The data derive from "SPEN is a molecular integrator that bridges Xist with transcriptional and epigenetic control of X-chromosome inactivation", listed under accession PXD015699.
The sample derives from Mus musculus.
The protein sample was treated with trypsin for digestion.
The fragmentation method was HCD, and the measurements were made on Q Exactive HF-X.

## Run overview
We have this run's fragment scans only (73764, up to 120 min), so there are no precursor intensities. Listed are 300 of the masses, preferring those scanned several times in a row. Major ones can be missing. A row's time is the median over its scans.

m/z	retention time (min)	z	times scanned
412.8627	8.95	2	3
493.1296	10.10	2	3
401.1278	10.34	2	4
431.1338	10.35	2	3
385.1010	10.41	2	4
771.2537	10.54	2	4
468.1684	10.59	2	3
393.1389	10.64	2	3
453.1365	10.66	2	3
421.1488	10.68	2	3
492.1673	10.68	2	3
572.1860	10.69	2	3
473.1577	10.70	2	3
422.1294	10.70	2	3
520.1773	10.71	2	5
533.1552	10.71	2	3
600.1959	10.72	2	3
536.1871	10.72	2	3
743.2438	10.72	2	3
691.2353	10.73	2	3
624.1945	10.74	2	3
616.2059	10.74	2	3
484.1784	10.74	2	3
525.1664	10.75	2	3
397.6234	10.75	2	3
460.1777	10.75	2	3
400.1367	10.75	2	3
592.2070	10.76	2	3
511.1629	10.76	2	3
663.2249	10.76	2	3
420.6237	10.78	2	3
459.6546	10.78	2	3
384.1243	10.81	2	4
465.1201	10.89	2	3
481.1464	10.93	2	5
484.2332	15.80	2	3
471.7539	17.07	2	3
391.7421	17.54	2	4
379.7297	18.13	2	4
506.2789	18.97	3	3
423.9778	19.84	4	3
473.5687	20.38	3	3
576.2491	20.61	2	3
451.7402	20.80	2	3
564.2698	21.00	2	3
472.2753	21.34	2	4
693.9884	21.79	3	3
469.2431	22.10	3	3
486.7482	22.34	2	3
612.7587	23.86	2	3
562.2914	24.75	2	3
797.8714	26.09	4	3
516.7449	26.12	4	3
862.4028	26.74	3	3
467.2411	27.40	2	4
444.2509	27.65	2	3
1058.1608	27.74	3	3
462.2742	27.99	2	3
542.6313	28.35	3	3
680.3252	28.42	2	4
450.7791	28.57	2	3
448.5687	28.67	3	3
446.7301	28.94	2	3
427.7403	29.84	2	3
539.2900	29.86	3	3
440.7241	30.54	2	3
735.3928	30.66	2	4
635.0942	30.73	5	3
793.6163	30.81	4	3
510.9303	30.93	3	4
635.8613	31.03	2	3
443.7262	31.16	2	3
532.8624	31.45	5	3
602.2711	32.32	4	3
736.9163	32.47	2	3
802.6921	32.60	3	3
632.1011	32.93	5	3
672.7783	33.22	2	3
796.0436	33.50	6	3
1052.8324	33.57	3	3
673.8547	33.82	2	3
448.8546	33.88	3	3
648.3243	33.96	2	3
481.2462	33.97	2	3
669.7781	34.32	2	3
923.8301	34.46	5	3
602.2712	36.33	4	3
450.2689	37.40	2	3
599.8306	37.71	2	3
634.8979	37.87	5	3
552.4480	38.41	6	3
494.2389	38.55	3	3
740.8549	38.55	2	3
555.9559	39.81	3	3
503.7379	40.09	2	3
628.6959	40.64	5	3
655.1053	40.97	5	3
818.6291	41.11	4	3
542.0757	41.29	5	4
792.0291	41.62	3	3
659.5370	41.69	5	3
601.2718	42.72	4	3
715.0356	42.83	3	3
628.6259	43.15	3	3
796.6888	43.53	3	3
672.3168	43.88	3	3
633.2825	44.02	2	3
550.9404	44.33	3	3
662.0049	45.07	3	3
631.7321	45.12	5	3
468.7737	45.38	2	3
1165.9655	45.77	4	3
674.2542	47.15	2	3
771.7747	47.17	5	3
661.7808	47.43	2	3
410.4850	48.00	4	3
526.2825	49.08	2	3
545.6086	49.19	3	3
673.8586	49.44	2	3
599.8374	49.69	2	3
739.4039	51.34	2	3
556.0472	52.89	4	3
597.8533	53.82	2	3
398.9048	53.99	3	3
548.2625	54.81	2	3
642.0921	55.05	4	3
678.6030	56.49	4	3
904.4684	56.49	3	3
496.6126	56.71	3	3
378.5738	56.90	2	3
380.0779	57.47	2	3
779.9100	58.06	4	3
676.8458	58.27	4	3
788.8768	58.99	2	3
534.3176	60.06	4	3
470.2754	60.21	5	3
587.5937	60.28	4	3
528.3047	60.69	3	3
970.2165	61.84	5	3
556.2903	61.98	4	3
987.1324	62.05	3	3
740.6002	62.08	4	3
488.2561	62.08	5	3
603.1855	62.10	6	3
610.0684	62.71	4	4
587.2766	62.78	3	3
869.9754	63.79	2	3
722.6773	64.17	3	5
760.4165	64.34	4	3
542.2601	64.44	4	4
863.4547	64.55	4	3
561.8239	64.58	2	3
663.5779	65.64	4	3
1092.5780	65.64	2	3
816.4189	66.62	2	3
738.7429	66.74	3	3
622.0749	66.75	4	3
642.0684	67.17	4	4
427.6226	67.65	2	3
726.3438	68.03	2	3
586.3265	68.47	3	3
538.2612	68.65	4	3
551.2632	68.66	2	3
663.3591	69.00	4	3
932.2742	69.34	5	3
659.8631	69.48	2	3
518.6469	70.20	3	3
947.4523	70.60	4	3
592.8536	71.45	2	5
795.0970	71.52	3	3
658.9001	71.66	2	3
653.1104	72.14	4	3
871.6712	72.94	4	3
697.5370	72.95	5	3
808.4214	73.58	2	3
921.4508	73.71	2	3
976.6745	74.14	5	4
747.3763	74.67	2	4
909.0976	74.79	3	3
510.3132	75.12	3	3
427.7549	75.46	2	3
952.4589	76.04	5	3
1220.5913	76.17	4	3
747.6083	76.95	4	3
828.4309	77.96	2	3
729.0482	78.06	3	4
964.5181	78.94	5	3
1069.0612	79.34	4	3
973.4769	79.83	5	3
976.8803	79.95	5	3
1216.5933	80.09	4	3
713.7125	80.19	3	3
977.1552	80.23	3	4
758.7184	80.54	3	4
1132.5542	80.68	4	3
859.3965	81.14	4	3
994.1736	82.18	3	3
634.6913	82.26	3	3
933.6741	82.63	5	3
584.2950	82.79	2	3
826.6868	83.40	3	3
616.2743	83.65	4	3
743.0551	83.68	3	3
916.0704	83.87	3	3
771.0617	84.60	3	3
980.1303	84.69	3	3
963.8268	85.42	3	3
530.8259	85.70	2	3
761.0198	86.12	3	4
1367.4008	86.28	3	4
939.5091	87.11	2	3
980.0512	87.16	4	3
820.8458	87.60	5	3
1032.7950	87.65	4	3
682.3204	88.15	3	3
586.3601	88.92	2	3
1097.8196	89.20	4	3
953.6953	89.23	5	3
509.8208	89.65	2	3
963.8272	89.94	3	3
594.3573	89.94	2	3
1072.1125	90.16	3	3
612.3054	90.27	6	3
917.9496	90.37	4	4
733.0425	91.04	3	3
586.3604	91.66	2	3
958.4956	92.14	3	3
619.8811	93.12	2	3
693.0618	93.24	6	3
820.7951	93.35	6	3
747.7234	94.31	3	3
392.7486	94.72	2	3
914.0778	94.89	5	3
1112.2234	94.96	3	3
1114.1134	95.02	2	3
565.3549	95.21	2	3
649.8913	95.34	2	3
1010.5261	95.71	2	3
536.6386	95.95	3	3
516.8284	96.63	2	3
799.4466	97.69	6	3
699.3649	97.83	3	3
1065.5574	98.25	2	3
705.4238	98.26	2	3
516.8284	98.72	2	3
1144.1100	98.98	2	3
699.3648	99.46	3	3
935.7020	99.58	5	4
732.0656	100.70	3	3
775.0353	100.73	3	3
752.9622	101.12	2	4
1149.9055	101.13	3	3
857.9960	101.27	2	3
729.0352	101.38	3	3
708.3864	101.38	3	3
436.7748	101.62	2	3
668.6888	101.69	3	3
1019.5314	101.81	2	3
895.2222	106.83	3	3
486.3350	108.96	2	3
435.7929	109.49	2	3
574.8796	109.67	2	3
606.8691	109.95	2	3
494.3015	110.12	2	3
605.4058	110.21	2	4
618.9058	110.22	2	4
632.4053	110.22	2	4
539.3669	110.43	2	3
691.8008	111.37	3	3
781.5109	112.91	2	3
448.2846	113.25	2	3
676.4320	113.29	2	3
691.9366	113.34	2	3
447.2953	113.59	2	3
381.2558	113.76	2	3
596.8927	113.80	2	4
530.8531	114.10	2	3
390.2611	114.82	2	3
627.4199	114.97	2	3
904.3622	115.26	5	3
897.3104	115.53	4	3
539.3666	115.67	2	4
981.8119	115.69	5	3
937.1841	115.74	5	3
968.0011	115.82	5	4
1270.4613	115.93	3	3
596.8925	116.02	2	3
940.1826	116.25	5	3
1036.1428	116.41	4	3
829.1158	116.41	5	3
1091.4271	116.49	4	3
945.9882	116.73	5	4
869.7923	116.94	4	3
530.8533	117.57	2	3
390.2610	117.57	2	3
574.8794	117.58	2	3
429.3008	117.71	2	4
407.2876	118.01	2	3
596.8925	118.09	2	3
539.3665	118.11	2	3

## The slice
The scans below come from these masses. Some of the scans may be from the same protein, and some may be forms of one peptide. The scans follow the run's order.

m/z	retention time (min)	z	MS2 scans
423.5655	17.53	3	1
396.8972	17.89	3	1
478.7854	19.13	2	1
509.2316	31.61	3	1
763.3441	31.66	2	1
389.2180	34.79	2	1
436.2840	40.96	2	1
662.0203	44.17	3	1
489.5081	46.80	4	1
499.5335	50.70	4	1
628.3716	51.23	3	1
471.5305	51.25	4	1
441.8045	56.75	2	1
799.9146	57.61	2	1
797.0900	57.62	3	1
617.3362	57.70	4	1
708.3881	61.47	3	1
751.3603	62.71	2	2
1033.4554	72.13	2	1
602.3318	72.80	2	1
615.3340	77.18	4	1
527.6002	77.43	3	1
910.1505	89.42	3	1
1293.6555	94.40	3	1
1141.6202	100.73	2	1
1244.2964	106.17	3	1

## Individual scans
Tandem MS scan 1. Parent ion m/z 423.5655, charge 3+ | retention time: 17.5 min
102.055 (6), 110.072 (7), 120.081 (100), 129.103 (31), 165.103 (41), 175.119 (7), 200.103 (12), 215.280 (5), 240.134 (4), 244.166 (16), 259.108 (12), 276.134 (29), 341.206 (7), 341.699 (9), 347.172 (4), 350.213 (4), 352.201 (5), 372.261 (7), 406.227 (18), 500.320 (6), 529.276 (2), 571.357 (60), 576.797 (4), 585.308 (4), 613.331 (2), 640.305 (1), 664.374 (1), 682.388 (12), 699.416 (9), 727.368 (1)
Shortlist: none found

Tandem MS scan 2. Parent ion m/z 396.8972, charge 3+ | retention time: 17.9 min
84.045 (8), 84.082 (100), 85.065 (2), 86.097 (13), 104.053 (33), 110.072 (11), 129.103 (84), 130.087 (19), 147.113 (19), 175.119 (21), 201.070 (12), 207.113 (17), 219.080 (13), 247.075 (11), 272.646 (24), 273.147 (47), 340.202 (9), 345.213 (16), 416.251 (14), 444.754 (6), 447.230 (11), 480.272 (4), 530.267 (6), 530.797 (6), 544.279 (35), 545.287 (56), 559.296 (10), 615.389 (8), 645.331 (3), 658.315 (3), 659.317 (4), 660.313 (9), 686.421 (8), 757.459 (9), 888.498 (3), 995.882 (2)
Shortlist:
1. KTAMAAAKAPTK: very high, 99%
From: Large ribosomal subunit protein eL24 (Rpl24, Q8BP67)
Peak labels:
imm. K-NH3 84.08
y_1-H2O 129.10
imm. M 104.05
y_1 147.11
y_1-NH3 130.09
y_3 345.21
y_4 416.25
y_8 757.46
y_7 686.42
y_6 615.39
y_9++ 444.75
y_11++ 530.80
y_10++ 480.27
y_9 888.50

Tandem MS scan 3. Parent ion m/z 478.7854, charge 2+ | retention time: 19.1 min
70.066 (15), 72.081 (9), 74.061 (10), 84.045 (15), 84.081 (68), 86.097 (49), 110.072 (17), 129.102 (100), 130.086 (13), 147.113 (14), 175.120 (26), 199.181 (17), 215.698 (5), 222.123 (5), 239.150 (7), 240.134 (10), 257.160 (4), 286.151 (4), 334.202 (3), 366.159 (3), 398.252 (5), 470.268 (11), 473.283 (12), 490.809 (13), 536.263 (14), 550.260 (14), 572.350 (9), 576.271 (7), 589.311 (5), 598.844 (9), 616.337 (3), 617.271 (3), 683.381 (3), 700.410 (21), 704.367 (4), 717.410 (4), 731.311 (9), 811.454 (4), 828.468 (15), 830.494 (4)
Shortlist:
1. KQQVGLQR: very high, 99%
From: Methyl-CpG-binding domain protein 1 (Mbd1, Q9Z2E2)
Peak labels:
imm. K-NH3 84.08
imm. L/I 86.10
y_1 175.12
y_6 700.41
y_7 828.47
imm. Q-NH3 84.05
y_4 473.28
precursor-NH3++ 470.27
b_2-NH3 240.13
imm. V 72.08
y_5 572.35
b_2-H2O 239.15
y_3-H2O 398.25
b_2 257.16
y_2-NH3 286.15
y_6-NH3 683.38

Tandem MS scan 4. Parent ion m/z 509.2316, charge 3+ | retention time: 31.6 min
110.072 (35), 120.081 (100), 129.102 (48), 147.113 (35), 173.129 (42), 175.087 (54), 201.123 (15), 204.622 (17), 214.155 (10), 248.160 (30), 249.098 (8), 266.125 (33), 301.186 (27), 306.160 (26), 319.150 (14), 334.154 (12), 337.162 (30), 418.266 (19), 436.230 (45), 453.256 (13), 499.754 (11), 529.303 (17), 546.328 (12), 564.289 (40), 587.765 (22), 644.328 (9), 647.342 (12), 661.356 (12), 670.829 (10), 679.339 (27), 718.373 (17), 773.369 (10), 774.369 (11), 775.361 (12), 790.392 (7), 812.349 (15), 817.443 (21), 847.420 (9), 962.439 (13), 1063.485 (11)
Shortlist:
1. FWETDESSKDGPK: very high, 99%
From: Pumilio homolog 1 (Pum1, Q80U78)
Peak labels:
imm. F 120.08
y_1-H2O 129.10
y_1 147.11
y_3 301.19
a_2 306.16
y_11-H2O++ 587.77
y_7 718.37
y_9 962.44
b_2 334.15
y_10 1063.49
y_8 847.42
Likely also present: HQAVQLPREGQEDQGLTK [z=4] - y_2 248.16, b_2 266.13, b_3 337.16, y_4 418.27, b_4 436.23, b_5 564.29, y_7 790.39

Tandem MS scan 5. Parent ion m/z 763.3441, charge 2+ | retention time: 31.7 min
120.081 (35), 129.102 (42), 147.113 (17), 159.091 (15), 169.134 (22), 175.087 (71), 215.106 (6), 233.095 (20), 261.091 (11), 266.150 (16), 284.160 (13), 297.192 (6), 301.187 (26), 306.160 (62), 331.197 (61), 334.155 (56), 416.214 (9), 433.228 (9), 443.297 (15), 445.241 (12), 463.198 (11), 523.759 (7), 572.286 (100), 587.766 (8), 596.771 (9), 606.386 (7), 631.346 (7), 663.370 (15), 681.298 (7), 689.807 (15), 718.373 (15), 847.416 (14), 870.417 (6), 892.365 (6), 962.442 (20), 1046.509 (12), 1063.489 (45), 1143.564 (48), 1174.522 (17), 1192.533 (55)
Same neutral mass as scan 4, at another charge and at about the same time. Shared peaks include that scan's b_2, y_1, y_3, y_7, y_8, y_9 and y_10.
Shortlist:
1. FWETDESSKDGPK: very high, 99%
From: Pumilio homolog 1 (Pum1, Q80U78)
Peak labels:
a_2 306.16
b_2 334.16
y_11 1192.53
y_10 1063.49
y_1-H2O 129.10
imm. F 120.08
y_3 301.19
y_9 962.44
y_1 147.11
y_11-H2O 1174.52
imm. W 159.09
y_7 718.37
y_12++ 689.81
y_8 847.42
y_3-NH3 284.16
b_3 463.20
y_11++ 596.77
y_4 416.21
y_11-H2O++ 587.77
y_6 631.35

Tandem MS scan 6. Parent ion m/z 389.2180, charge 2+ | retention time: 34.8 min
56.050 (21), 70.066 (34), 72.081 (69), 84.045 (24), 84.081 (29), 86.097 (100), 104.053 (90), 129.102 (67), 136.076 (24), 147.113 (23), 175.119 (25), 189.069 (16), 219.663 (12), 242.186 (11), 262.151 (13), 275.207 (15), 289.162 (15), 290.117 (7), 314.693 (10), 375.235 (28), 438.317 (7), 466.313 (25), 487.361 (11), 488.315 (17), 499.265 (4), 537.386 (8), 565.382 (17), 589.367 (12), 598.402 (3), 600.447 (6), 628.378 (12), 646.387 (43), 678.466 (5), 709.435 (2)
Shortlist:
1. MGTLLSR: very high, 99%
From: Tyrosine--tRNA ligase, mitochondrial (Yars2, Q8BYL4)
Peak labels:
imm. L/I 86.10
imm. M 104.05
y_6 646.39
y_3 375.24
y_1 175.12
y_4 488.32
b_2 189.07
y_2 262.15
y_6-H2O 628.38
y_5 589.37
y_6-H2O++ 314.69
b_3 290.12

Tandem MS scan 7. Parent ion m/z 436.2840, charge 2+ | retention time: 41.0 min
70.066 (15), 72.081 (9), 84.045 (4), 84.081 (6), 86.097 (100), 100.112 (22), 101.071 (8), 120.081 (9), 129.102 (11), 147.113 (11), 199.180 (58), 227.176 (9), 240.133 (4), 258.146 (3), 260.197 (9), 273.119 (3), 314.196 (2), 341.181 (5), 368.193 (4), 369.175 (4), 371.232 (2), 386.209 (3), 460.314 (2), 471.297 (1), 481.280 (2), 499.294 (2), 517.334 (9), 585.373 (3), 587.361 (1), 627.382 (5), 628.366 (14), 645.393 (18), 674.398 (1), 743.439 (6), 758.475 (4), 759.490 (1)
Shortlist:
1. LIQGSILK: very high, 99%
From: Proliferating cell nuclear antigen (Pcna, P17918)
Peak labels:
imm. L/I 86.10
a_2 199.18
y_6 645.39
y_6-NH3 628.37
y_1-H2O 129.10
y_1 147.11
b_2 227.18
y_5 517.33
y_2 260.20
imm. Q 101.07
imm. K-NH3 84.08
y_6-H2O 627.38
imm. Q-NH3 84.05
y_7 758.48
internal-GSI-H2O 240.13
internal-QGS 273.12
internal-GSI 258.15
y_6-H2O++ 314.20
b_5-H2O 481.28
y_7-NH3++ 371.23
y_4 460.31

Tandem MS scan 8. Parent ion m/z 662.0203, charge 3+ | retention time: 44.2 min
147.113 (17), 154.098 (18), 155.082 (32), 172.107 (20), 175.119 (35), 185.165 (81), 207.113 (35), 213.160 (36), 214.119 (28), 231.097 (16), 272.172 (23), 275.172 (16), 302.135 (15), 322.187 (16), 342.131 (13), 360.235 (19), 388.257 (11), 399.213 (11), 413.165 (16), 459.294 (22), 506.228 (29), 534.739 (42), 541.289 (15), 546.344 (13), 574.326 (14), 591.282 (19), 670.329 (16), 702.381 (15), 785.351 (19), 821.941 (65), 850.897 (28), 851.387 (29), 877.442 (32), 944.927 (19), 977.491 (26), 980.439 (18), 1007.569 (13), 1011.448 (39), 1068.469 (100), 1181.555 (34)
Shortlist:
1. VNQPDRIALSSTQDALQK: very high, 99%
From: MORC family CW-type zinc finger protein 1 (Morc1, Q9WVL5)
Peak labels:
y_15++ 821.94
b_2 214.12
y_9 977.49
y_4 459.29
y_1 147.11
y_2 275.17
y_6 702.38
y_5 574.33
b_9 1007.57
y_3 388.26

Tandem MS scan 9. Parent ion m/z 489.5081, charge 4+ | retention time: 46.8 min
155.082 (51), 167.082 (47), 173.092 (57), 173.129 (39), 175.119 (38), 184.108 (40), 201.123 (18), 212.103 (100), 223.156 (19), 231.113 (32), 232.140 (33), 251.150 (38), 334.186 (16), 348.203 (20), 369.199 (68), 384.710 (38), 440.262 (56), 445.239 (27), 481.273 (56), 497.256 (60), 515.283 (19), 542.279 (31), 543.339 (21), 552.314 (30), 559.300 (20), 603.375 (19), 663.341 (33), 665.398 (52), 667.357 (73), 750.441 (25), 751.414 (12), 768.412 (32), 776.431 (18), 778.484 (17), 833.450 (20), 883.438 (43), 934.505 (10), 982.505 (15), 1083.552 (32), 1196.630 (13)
Shortlist:
1. EAPNPIHLTVDTGLQHGR: very high, 99%
From: Eukaryotic translation initiation factor 3 subunit F (Eif3f, Q9DCH4)
Peak labels:
internal-PN 212.10
y_6 667.36
y_3 369.20
y_4 497.26
a_2 173.09
y_8 883.44
internal-PN-CO 184.11
internal-TV-CO 173.13
y_7++ 384.71
y_1 175.12
internal-IH 251.15
y_2 232.14
y_10 1083.55
y_7 768.41
y_10++ 542.28
y_12+++ 445.24
internal-PNPIH 559.30
internal-PIH 348.20
y_14+++ 515.28
internal-IH-CO 223.16
internal-TV 201.12
y_6++ 334.19
y_9 982.51
y_11 1196.63

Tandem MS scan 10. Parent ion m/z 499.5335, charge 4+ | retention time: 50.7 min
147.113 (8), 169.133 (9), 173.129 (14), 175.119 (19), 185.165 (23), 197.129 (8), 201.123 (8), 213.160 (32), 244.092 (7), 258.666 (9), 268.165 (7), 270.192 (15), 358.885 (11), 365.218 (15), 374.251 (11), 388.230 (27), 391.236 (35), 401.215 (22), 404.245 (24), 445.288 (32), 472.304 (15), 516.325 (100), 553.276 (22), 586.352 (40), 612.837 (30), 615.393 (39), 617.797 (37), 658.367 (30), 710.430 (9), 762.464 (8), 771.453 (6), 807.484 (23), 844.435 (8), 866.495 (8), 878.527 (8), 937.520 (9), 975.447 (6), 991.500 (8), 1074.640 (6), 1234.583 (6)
Shortlist:
1. RLPFGSLSSLASLHKPER: high, 90%
From: E3 ubiquitin-protein ligase RNF169 (Rnf169, E9Q7F2)
Peak labels:
b_6 658.37
y_11++ 612.84
y_3 401.22
y_1 175.12
b_2 270.19
y_8 937.52
b_7 771.45

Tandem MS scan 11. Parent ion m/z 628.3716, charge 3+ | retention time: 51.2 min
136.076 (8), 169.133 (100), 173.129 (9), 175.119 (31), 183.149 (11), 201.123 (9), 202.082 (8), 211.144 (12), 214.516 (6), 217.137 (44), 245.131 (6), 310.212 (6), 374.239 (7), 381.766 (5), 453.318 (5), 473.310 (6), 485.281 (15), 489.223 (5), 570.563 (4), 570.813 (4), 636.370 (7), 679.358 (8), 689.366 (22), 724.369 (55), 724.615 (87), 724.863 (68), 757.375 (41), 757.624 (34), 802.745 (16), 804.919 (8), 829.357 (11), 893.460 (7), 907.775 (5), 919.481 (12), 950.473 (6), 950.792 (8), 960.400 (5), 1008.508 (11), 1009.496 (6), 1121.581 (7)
Shortlist:
1. KKPVPLVLDQEYVNLK: high, 90%
From: Cyclin-L2 (Ccnl2, Q9JJA7)
Peak labels:
y_8 1008.51
imm. Y 136.08
y_5 636.37
y_9 1121.58
y_3 374.24
y_4 473.31
b_7++ 381.77
b_4 453.32

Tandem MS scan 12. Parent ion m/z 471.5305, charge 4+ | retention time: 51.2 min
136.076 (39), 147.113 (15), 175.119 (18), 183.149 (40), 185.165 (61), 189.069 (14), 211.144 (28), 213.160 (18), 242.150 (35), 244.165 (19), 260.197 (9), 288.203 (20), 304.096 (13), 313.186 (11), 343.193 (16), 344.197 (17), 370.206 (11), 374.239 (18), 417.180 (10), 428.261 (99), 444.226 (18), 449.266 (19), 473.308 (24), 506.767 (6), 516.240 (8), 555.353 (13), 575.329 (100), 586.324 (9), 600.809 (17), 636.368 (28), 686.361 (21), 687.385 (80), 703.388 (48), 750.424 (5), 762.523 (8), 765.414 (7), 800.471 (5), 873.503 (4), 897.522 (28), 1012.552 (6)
The same neutral mass as scan 11, at another charge and at about the same time. Shared peaks include scan 11's y_3, y_4 and y_5.
Shortlist:
1. KKPVPLVLDQEYVNLK: high, 90%
From: Cyclin-L2 (Ccnl2, Q9JJA7)
Peak labels:
imm. Y 136.08
y_5 636.37
y_4 473.31
y_3 374.24
y_1 147.11
y_2 260.20
b_7 762.52
y_6 765.41

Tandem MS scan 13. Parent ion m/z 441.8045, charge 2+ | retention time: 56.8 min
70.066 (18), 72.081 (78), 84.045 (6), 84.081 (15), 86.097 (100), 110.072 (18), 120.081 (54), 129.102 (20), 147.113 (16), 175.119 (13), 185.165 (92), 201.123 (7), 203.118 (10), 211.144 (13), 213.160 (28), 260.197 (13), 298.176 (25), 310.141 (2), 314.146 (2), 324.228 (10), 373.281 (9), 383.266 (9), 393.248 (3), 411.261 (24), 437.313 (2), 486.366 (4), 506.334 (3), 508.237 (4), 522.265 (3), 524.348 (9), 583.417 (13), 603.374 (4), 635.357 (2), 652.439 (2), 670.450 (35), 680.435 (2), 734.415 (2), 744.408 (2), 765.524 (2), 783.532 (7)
Shortlist:
1. VLSPLIIK: very high, 99%
From: E3 ubiquitin-protein ligase RNF169 (Rnf169, E9Q7F2)
Peak labels:
imm. L/I 86.10
a_2 185.17
imm. V 72.08
y_6 670.45
b_2 213.16
internal-LSP 298.18
internal-LSPL 411.26
y_1-H2O 129.10
imm. P 70.07
y_1 147.11
imm. K-NH3 84.08
y_2 260.20
y_5 583.42
internal-PL 211.14
internal-PLI 324.23
y_3 373.28
y_7-H2O++ 383.27
y_7 783.53
internal-LS 201.12
y_4 486.37
y_6-H2O 652.44
internal-PLII 437.31
y_7-H2O 765.52

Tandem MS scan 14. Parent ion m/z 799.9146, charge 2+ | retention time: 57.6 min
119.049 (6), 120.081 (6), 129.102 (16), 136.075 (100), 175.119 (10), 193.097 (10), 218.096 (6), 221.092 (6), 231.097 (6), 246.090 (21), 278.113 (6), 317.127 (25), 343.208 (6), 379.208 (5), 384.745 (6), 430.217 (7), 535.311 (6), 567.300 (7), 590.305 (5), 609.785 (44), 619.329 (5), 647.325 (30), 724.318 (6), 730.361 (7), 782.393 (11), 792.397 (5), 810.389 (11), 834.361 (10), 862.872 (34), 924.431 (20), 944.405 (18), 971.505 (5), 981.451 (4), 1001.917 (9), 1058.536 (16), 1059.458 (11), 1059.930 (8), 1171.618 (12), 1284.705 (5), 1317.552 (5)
Shortlist: unassigned

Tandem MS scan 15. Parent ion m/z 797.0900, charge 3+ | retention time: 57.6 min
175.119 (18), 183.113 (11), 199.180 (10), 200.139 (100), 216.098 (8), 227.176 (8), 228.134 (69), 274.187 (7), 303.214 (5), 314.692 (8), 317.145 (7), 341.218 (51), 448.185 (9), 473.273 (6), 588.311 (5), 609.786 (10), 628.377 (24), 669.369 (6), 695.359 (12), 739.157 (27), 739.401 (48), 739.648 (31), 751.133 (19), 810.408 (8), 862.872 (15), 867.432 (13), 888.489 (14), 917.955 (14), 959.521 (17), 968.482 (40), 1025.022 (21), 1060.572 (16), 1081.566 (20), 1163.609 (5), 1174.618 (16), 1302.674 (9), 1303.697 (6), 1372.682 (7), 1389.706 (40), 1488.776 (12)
Shortlist:
1. NILITTNMVSQNTAESANALKR: very high, 99%
From: Transcription initiation factor TFIID subunit 9 (Taf9, Q8VI33)
Peak labels:
a_2 200.14
b_2 228.13
b_3 341.22
y_13 1389.71
y_18++ 968.48
y_19++ 1025.02
y_20++ 1081.57
y_1 175.12
y_9 959.52
y_11 1174.62
y_10 1060.57
y_8 888.49
y_17++ 917.96
y_16++ 867.43
y_13++ 695.36
y_14 1488.78
internal-IL-CO 199.18
y_12 1302.67
internal-TTNM 448.19
internal-TN 216.10
y_15++ 810.41
internal-IL 227.18
internal-TTN 317.15
y_13-NH3 1372.68
y_2 303.21

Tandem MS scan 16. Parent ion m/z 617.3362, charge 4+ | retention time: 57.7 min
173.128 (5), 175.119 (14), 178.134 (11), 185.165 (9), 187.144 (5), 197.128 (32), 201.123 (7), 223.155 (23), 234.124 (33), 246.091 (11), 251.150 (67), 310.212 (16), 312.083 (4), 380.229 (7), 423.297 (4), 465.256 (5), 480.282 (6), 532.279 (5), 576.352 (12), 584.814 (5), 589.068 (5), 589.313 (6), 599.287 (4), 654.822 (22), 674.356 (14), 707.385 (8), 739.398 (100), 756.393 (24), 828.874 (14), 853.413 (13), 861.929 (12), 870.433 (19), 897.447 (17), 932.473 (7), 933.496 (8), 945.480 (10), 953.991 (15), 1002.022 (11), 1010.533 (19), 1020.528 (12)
Shortlist:
1. LHPVILASIVDSYERRNEGAAR: high, 90%
From: Eukaryotic translation initiation factor 3 subunit F (Eif3f, Q9DCH4)
Peak labels:
y_20+++ 739.40
b_2 251.15
internal-PV 197.13
a_2 223.16
y_11++ 654.82
y_18++ 1010.53
y_16++ 897.45
internal-PVI 310.21
y_17++ 953.99
y_1 175.12
y_15-NH3++ 853.41
y_15++ 861.93
y_18-NH3++ 1002.02
y_17-NH3++ 945.48
internal-SI 201.12
internal-SI-CO 173.13
y_21++++ 589.07
y_8++ 465.26
y_6-H2O 599.29
internal-PVIL 423.30

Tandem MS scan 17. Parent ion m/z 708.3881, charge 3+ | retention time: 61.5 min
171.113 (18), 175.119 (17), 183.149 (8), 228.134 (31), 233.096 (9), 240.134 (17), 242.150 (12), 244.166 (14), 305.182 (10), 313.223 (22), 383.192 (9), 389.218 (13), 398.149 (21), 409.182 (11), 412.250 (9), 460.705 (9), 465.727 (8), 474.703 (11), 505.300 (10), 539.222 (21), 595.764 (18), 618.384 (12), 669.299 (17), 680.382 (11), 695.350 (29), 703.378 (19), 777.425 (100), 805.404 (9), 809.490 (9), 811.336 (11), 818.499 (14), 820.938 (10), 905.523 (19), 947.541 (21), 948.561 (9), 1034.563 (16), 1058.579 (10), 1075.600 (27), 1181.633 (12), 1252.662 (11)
Shortlist:
1. AKGLLPGTAPGLDSAAGFSPAPK: low, 60%
From: Cyclin-L2 (Ccnl2, Q9JJA7), if the peptide is right
Peak labels:
y_7 703.38
b_3-NH3 240.13
y_2 244.17
b_9 809.49
y_4 412.25
Likely also present: MEHVQADHELFLQAFEKPTQIYR [z=4] - y_1 175.12, b_3 398.15, y_6 777.43, b_7 811.34, y_7 905.52, y_8 1034.56, y_9 1181.63, y_10 1252.66

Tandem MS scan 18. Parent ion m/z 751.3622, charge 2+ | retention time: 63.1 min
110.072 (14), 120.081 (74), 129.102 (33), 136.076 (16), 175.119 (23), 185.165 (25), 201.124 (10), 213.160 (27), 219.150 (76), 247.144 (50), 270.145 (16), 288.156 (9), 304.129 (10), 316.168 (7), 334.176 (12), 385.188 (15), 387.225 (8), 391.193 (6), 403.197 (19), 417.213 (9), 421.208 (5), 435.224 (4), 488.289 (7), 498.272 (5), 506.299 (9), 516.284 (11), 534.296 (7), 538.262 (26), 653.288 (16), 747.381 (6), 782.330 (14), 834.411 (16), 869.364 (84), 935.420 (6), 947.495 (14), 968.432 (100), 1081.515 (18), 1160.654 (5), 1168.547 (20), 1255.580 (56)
Shortlist:
1. VFSSIVSEDFSER: moderate, 75%
Peak labels:
y_8 968.43
y_7 869.36
a_2 219.15
imm. F 120.08
y_11 1255.58
b_2 247.14
internal-IV 213.16
y_4 538.26
internal-IV-CO 185.17
y_1 175.12
y_10 1168.55
b_4-H2O 403.20
y_9 1081.52
y_5 653.29
internal-SSI-H2O 270.15
y_6 782.33
b_3 334.18
b_5-H2O 516.28
internal-SI 201.12
a_5 506.30
internal-SSI 288.16
internal-SSIV 387.23
b_5 534.30
b_3-H2O 316.17
y_3 391.19
b_4 421.21
internal-FSSI 435.22

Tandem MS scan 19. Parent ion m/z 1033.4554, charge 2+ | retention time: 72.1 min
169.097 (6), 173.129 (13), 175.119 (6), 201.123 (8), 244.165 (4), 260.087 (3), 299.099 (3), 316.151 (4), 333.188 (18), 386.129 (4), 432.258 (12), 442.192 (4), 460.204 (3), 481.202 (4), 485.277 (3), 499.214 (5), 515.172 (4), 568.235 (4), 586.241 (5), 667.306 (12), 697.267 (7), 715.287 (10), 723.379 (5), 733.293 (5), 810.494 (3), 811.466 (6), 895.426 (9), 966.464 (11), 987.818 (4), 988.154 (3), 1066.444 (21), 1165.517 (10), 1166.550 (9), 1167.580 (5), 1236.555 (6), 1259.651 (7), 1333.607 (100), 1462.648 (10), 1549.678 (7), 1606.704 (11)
Shortlist: unassigned

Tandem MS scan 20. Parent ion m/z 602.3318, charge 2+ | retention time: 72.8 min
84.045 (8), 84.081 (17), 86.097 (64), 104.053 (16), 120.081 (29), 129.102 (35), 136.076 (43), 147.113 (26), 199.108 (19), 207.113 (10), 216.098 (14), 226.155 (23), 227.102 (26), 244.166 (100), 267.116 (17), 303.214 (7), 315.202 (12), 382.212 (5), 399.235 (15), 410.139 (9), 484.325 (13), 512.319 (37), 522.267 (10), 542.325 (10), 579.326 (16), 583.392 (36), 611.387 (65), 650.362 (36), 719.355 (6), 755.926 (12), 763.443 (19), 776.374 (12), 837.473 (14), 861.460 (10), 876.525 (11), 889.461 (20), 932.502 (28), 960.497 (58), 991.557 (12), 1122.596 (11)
Shortlist:
1. [+42.0106]-MFRIEGLAPK: very high, 99%
From: Mitochondrial import receptor subunit TOM5 homolog (Tomm5, B1AXP6)
Peak labels:
y_2 244.17
imm. L/I 86.10
b_8 960.50
y_1-H2O 129.10
imm. F 120.08
a_8 932.50
y_1 147.11
y_2-H2O 226.16
b_7 889.46
imm. K-NH3 84.08
imm. M 104.05
b_6 776.37
y_3 315.20
a_7 861.46
imm. E-H2O 84.05
b_5 719.36
Likely also present: IRELVPESQAYMDLLAFERK [z=4] - y_2 303.21, b_3 399.24, b_4 512.32, y_4 579.33, b_5 611.39, y_5 650.36, y_6 763.44, y_7 876.53, y_8 991.56, y_9 1122.60

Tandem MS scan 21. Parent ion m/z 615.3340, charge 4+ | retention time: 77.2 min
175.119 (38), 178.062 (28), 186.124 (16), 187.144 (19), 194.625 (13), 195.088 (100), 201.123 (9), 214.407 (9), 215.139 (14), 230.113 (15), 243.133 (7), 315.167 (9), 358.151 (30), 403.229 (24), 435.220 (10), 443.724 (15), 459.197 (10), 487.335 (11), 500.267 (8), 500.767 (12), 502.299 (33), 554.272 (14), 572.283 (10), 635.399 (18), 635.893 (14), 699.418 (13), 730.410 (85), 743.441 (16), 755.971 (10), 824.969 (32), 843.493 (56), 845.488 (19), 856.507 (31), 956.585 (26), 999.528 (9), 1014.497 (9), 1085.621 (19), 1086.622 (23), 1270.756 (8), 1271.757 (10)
Shortlist:
1. TQDTDSVSNLQAELKEVLALRK: high, 90%
From: CDK5 regulatory subunit-associated protein 2 (Cdk5rap2, Q8K389)
Peak labels:
y_15++ 856.51
y_11++ 635.40
b_2 230.11
y_4 487.34
y_13++ 755.97
Likely also present: GHYTIGKEIIDLVLDR [z=3] - y_1 175.12, b_2 195.09, b_3 358.15, y_3 403.23, b_4 459.20, y_4 502.30, b_5 572.28, y_6 730.41, y_7 843.49, b_9 999.53, y_9 1085.62

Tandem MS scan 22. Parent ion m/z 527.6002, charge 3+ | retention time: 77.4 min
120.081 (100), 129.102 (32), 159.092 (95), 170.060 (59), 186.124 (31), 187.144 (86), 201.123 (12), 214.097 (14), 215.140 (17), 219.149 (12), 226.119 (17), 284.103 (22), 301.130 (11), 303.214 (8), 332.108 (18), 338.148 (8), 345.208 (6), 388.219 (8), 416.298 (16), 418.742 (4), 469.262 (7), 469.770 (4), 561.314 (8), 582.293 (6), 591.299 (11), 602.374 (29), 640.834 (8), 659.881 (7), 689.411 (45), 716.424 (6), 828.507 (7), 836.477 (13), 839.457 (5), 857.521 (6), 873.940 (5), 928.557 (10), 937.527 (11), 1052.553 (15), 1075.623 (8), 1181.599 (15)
Shortlist:
1. WNVEDTFSWLRK: very high, 99%
From: mRNA (2'-O-methyladenosine-N(6)-)-methyltransferase (Pcif1, P59114)
Peak labels:
imm. F 120.08
imm. W 159.09
y_5 689.41
y_1-H2O 129.10
y_4 602.37
b_2-NH3 284.10
y_3 416.30
y_9 1181.60
y_8 1052.55
y_6 836.48
b_2 301.13
y_9++ 591.30
y_7 937.53
y_10++ 640.83
y_2 303.21
y_7++ 469.26
y_5++ 345.21
y_9-H2O++ 582.29
y_6++ 418.74
Likely also present: TLTDDMLDKFASIRIPGSK [z=4] - b_2 215.14, y_4 388.22, y_8 857.52, y_9 928.56, y_10 1075.62

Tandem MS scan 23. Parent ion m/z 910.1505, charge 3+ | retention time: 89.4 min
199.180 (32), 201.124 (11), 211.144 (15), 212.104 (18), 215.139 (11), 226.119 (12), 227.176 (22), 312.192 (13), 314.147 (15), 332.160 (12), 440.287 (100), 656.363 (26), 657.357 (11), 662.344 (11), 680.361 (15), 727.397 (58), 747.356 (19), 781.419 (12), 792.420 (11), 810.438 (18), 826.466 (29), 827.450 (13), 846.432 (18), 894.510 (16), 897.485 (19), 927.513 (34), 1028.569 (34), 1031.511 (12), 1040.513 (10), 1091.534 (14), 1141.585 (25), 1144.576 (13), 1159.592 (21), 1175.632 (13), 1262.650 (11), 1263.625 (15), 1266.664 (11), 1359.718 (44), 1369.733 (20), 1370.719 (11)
Shortlist:
1. LLEAGPTQFTTPLPSFTTVASEPPVK: high, 90%
From: Bromodomain-containing protein 8 (Brd8, Q8R3B7)
Peak labels:
y_4 440.29
y_7 727.40
y_13 1359.72
y_9 927.51
y_10 1028.57
a_2 199.18
y_8 826.47
y_6 656.36
b_11-H2O 1141.59
b_2 227.18
b_11 1159.59
b_13 1369.73
b_8 810.44
internal-PSF-H2O 314.15
y_13++ 680.36
internal-PL 211.14
y_11 1175.63
internal-TPL 312.19
y_16-NH3++ 827.45
internal-PSF 332.16
internal-AGP 226.12
internal-TV 201.12
y_12 1262.65
b_8-H2O 792.42

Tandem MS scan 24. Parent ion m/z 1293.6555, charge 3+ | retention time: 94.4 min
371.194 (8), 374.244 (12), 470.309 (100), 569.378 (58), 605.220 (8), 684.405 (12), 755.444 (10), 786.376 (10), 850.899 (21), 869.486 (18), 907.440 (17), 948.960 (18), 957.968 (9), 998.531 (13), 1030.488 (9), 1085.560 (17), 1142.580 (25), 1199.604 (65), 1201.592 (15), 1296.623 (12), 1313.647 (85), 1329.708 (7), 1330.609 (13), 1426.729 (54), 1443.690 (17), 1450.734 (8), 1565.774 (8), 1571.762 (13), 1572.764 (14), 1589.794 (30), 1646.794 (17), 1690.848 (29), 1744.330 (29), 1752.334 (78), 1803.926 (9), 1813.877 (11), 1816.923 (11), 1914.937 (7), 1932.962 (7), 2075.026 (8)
Shortlist: unidentified

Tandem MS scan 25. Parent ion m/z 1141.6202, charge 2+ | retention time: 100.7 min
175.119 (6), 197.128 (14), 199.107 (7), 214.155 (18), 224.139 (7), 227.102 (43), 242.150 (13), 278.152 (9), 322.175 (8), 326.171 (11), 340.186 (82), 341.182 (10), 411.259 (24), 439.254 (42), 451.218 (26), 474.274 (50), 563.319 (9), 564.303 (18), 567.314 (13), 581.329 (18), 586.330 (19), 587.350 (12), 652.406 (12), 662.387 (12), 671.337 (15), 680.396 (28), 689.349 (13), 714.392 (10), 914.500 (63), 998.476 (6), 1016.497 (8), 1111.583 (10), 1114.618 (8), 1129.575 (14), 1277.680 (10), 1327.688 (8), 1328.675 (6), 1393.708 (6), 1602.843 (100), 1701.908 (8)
Shortlist: unknown

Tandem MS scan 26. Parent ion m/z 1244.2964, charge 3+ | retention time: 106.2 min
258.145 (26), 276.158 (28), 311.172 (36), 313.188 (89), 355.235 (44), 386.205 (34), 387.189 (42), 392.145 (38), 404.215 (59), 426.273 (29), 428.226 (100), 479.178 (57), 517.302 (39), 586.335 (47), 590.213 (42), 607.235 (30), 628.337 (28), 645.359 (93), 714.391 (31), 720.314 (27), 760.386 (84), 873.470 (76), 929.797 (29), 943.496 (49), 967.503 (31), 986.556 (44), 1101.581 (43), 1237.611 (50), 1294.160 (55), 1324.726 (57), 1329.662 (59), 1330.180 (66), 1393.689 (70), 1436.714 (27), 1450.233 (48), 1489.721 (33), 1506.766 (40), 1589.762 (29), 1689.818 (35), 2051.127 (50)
Shortlist: unidentified

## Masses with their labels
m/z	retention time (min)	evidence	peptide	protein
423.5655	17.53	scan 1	unlabelled	-
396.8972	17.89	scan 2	KTAMAAAKAPTK	Rpl24
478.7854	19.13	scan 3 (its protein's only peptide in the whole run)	KQQVGLQR	Mbd1 (rests on one peptide)
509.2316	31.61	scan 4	FWETDESSKDGPK	Pum1
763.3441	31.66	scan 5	FWETDESSKDGPK	Pum1
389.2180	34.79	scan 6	MGTLLSR	Yars2
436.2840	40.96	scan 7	LIQGSILK	Pcna
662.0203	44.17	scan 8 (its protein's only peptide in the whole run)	VNQPDRIALSSTQDALQK	Morc1 (rests on one peptide)
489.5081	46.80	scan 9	EAPNPIHLTVDTGLQHGR	Eif3f
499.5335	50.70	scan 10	RLPFGSLSSLASLHKPER	Rnf169
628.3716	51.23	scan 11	KKPVPLVLDQEYVNLK	Ccnl2
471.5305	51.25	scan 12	KKPVPLVLDQEYVNLK	Ccnl2
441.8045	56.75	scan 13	VLSPLIIK	Rnf169
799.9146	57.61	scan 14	unlabelled	-
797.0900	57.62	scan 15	NILITTNMVSQNTAESANALKR	Taf9
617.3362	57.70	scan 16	LHPVILASIVDSYERRNEGAAR	Eif3f
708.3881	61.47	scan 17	AKGLLPGTAPGLDSAAGFSPAPK (uncertain)	Ccnl2, if the peptide is right
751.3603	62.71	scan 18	VFSSIVSEDFSER (uncertain)	-
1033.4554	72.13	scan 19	unlabelled	-
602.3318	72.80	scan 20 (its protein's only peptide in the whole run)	[+42.0106]-MFRIEGLAPK	Tomm5 (rests on one peptide)
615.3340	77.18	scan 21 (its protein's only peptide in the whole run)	TQDTDSVSNLQAELKEVLALRK	Cdk5rap2 (rests on one peptide)
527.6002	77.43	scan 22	WNVEDTFSWLRK	Pcif1
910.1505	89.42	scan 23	LLEAGPTQFTTPLPSFTTVASEPPVK	Brd8
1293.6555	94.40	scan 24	unlabelled	-
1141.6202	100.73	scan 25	unlabelled	-
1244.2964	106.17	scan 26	unlabelled	-

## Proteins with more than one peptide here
- Scans 9 and 16: 2 peptides of Eukaryotic translation initiation factor 3 subunit F (Eif3f, Q9DCH4). These scans cover residues 98-119 and 197-214 of its 361 residues.
- Scans 10 and 13: 2 peptides of E3 ubiquitin-protein ligase RNF169 (Rnf169, E9Q7F2). These scans cover residues 335-352 and 388-395 of its 694 residues.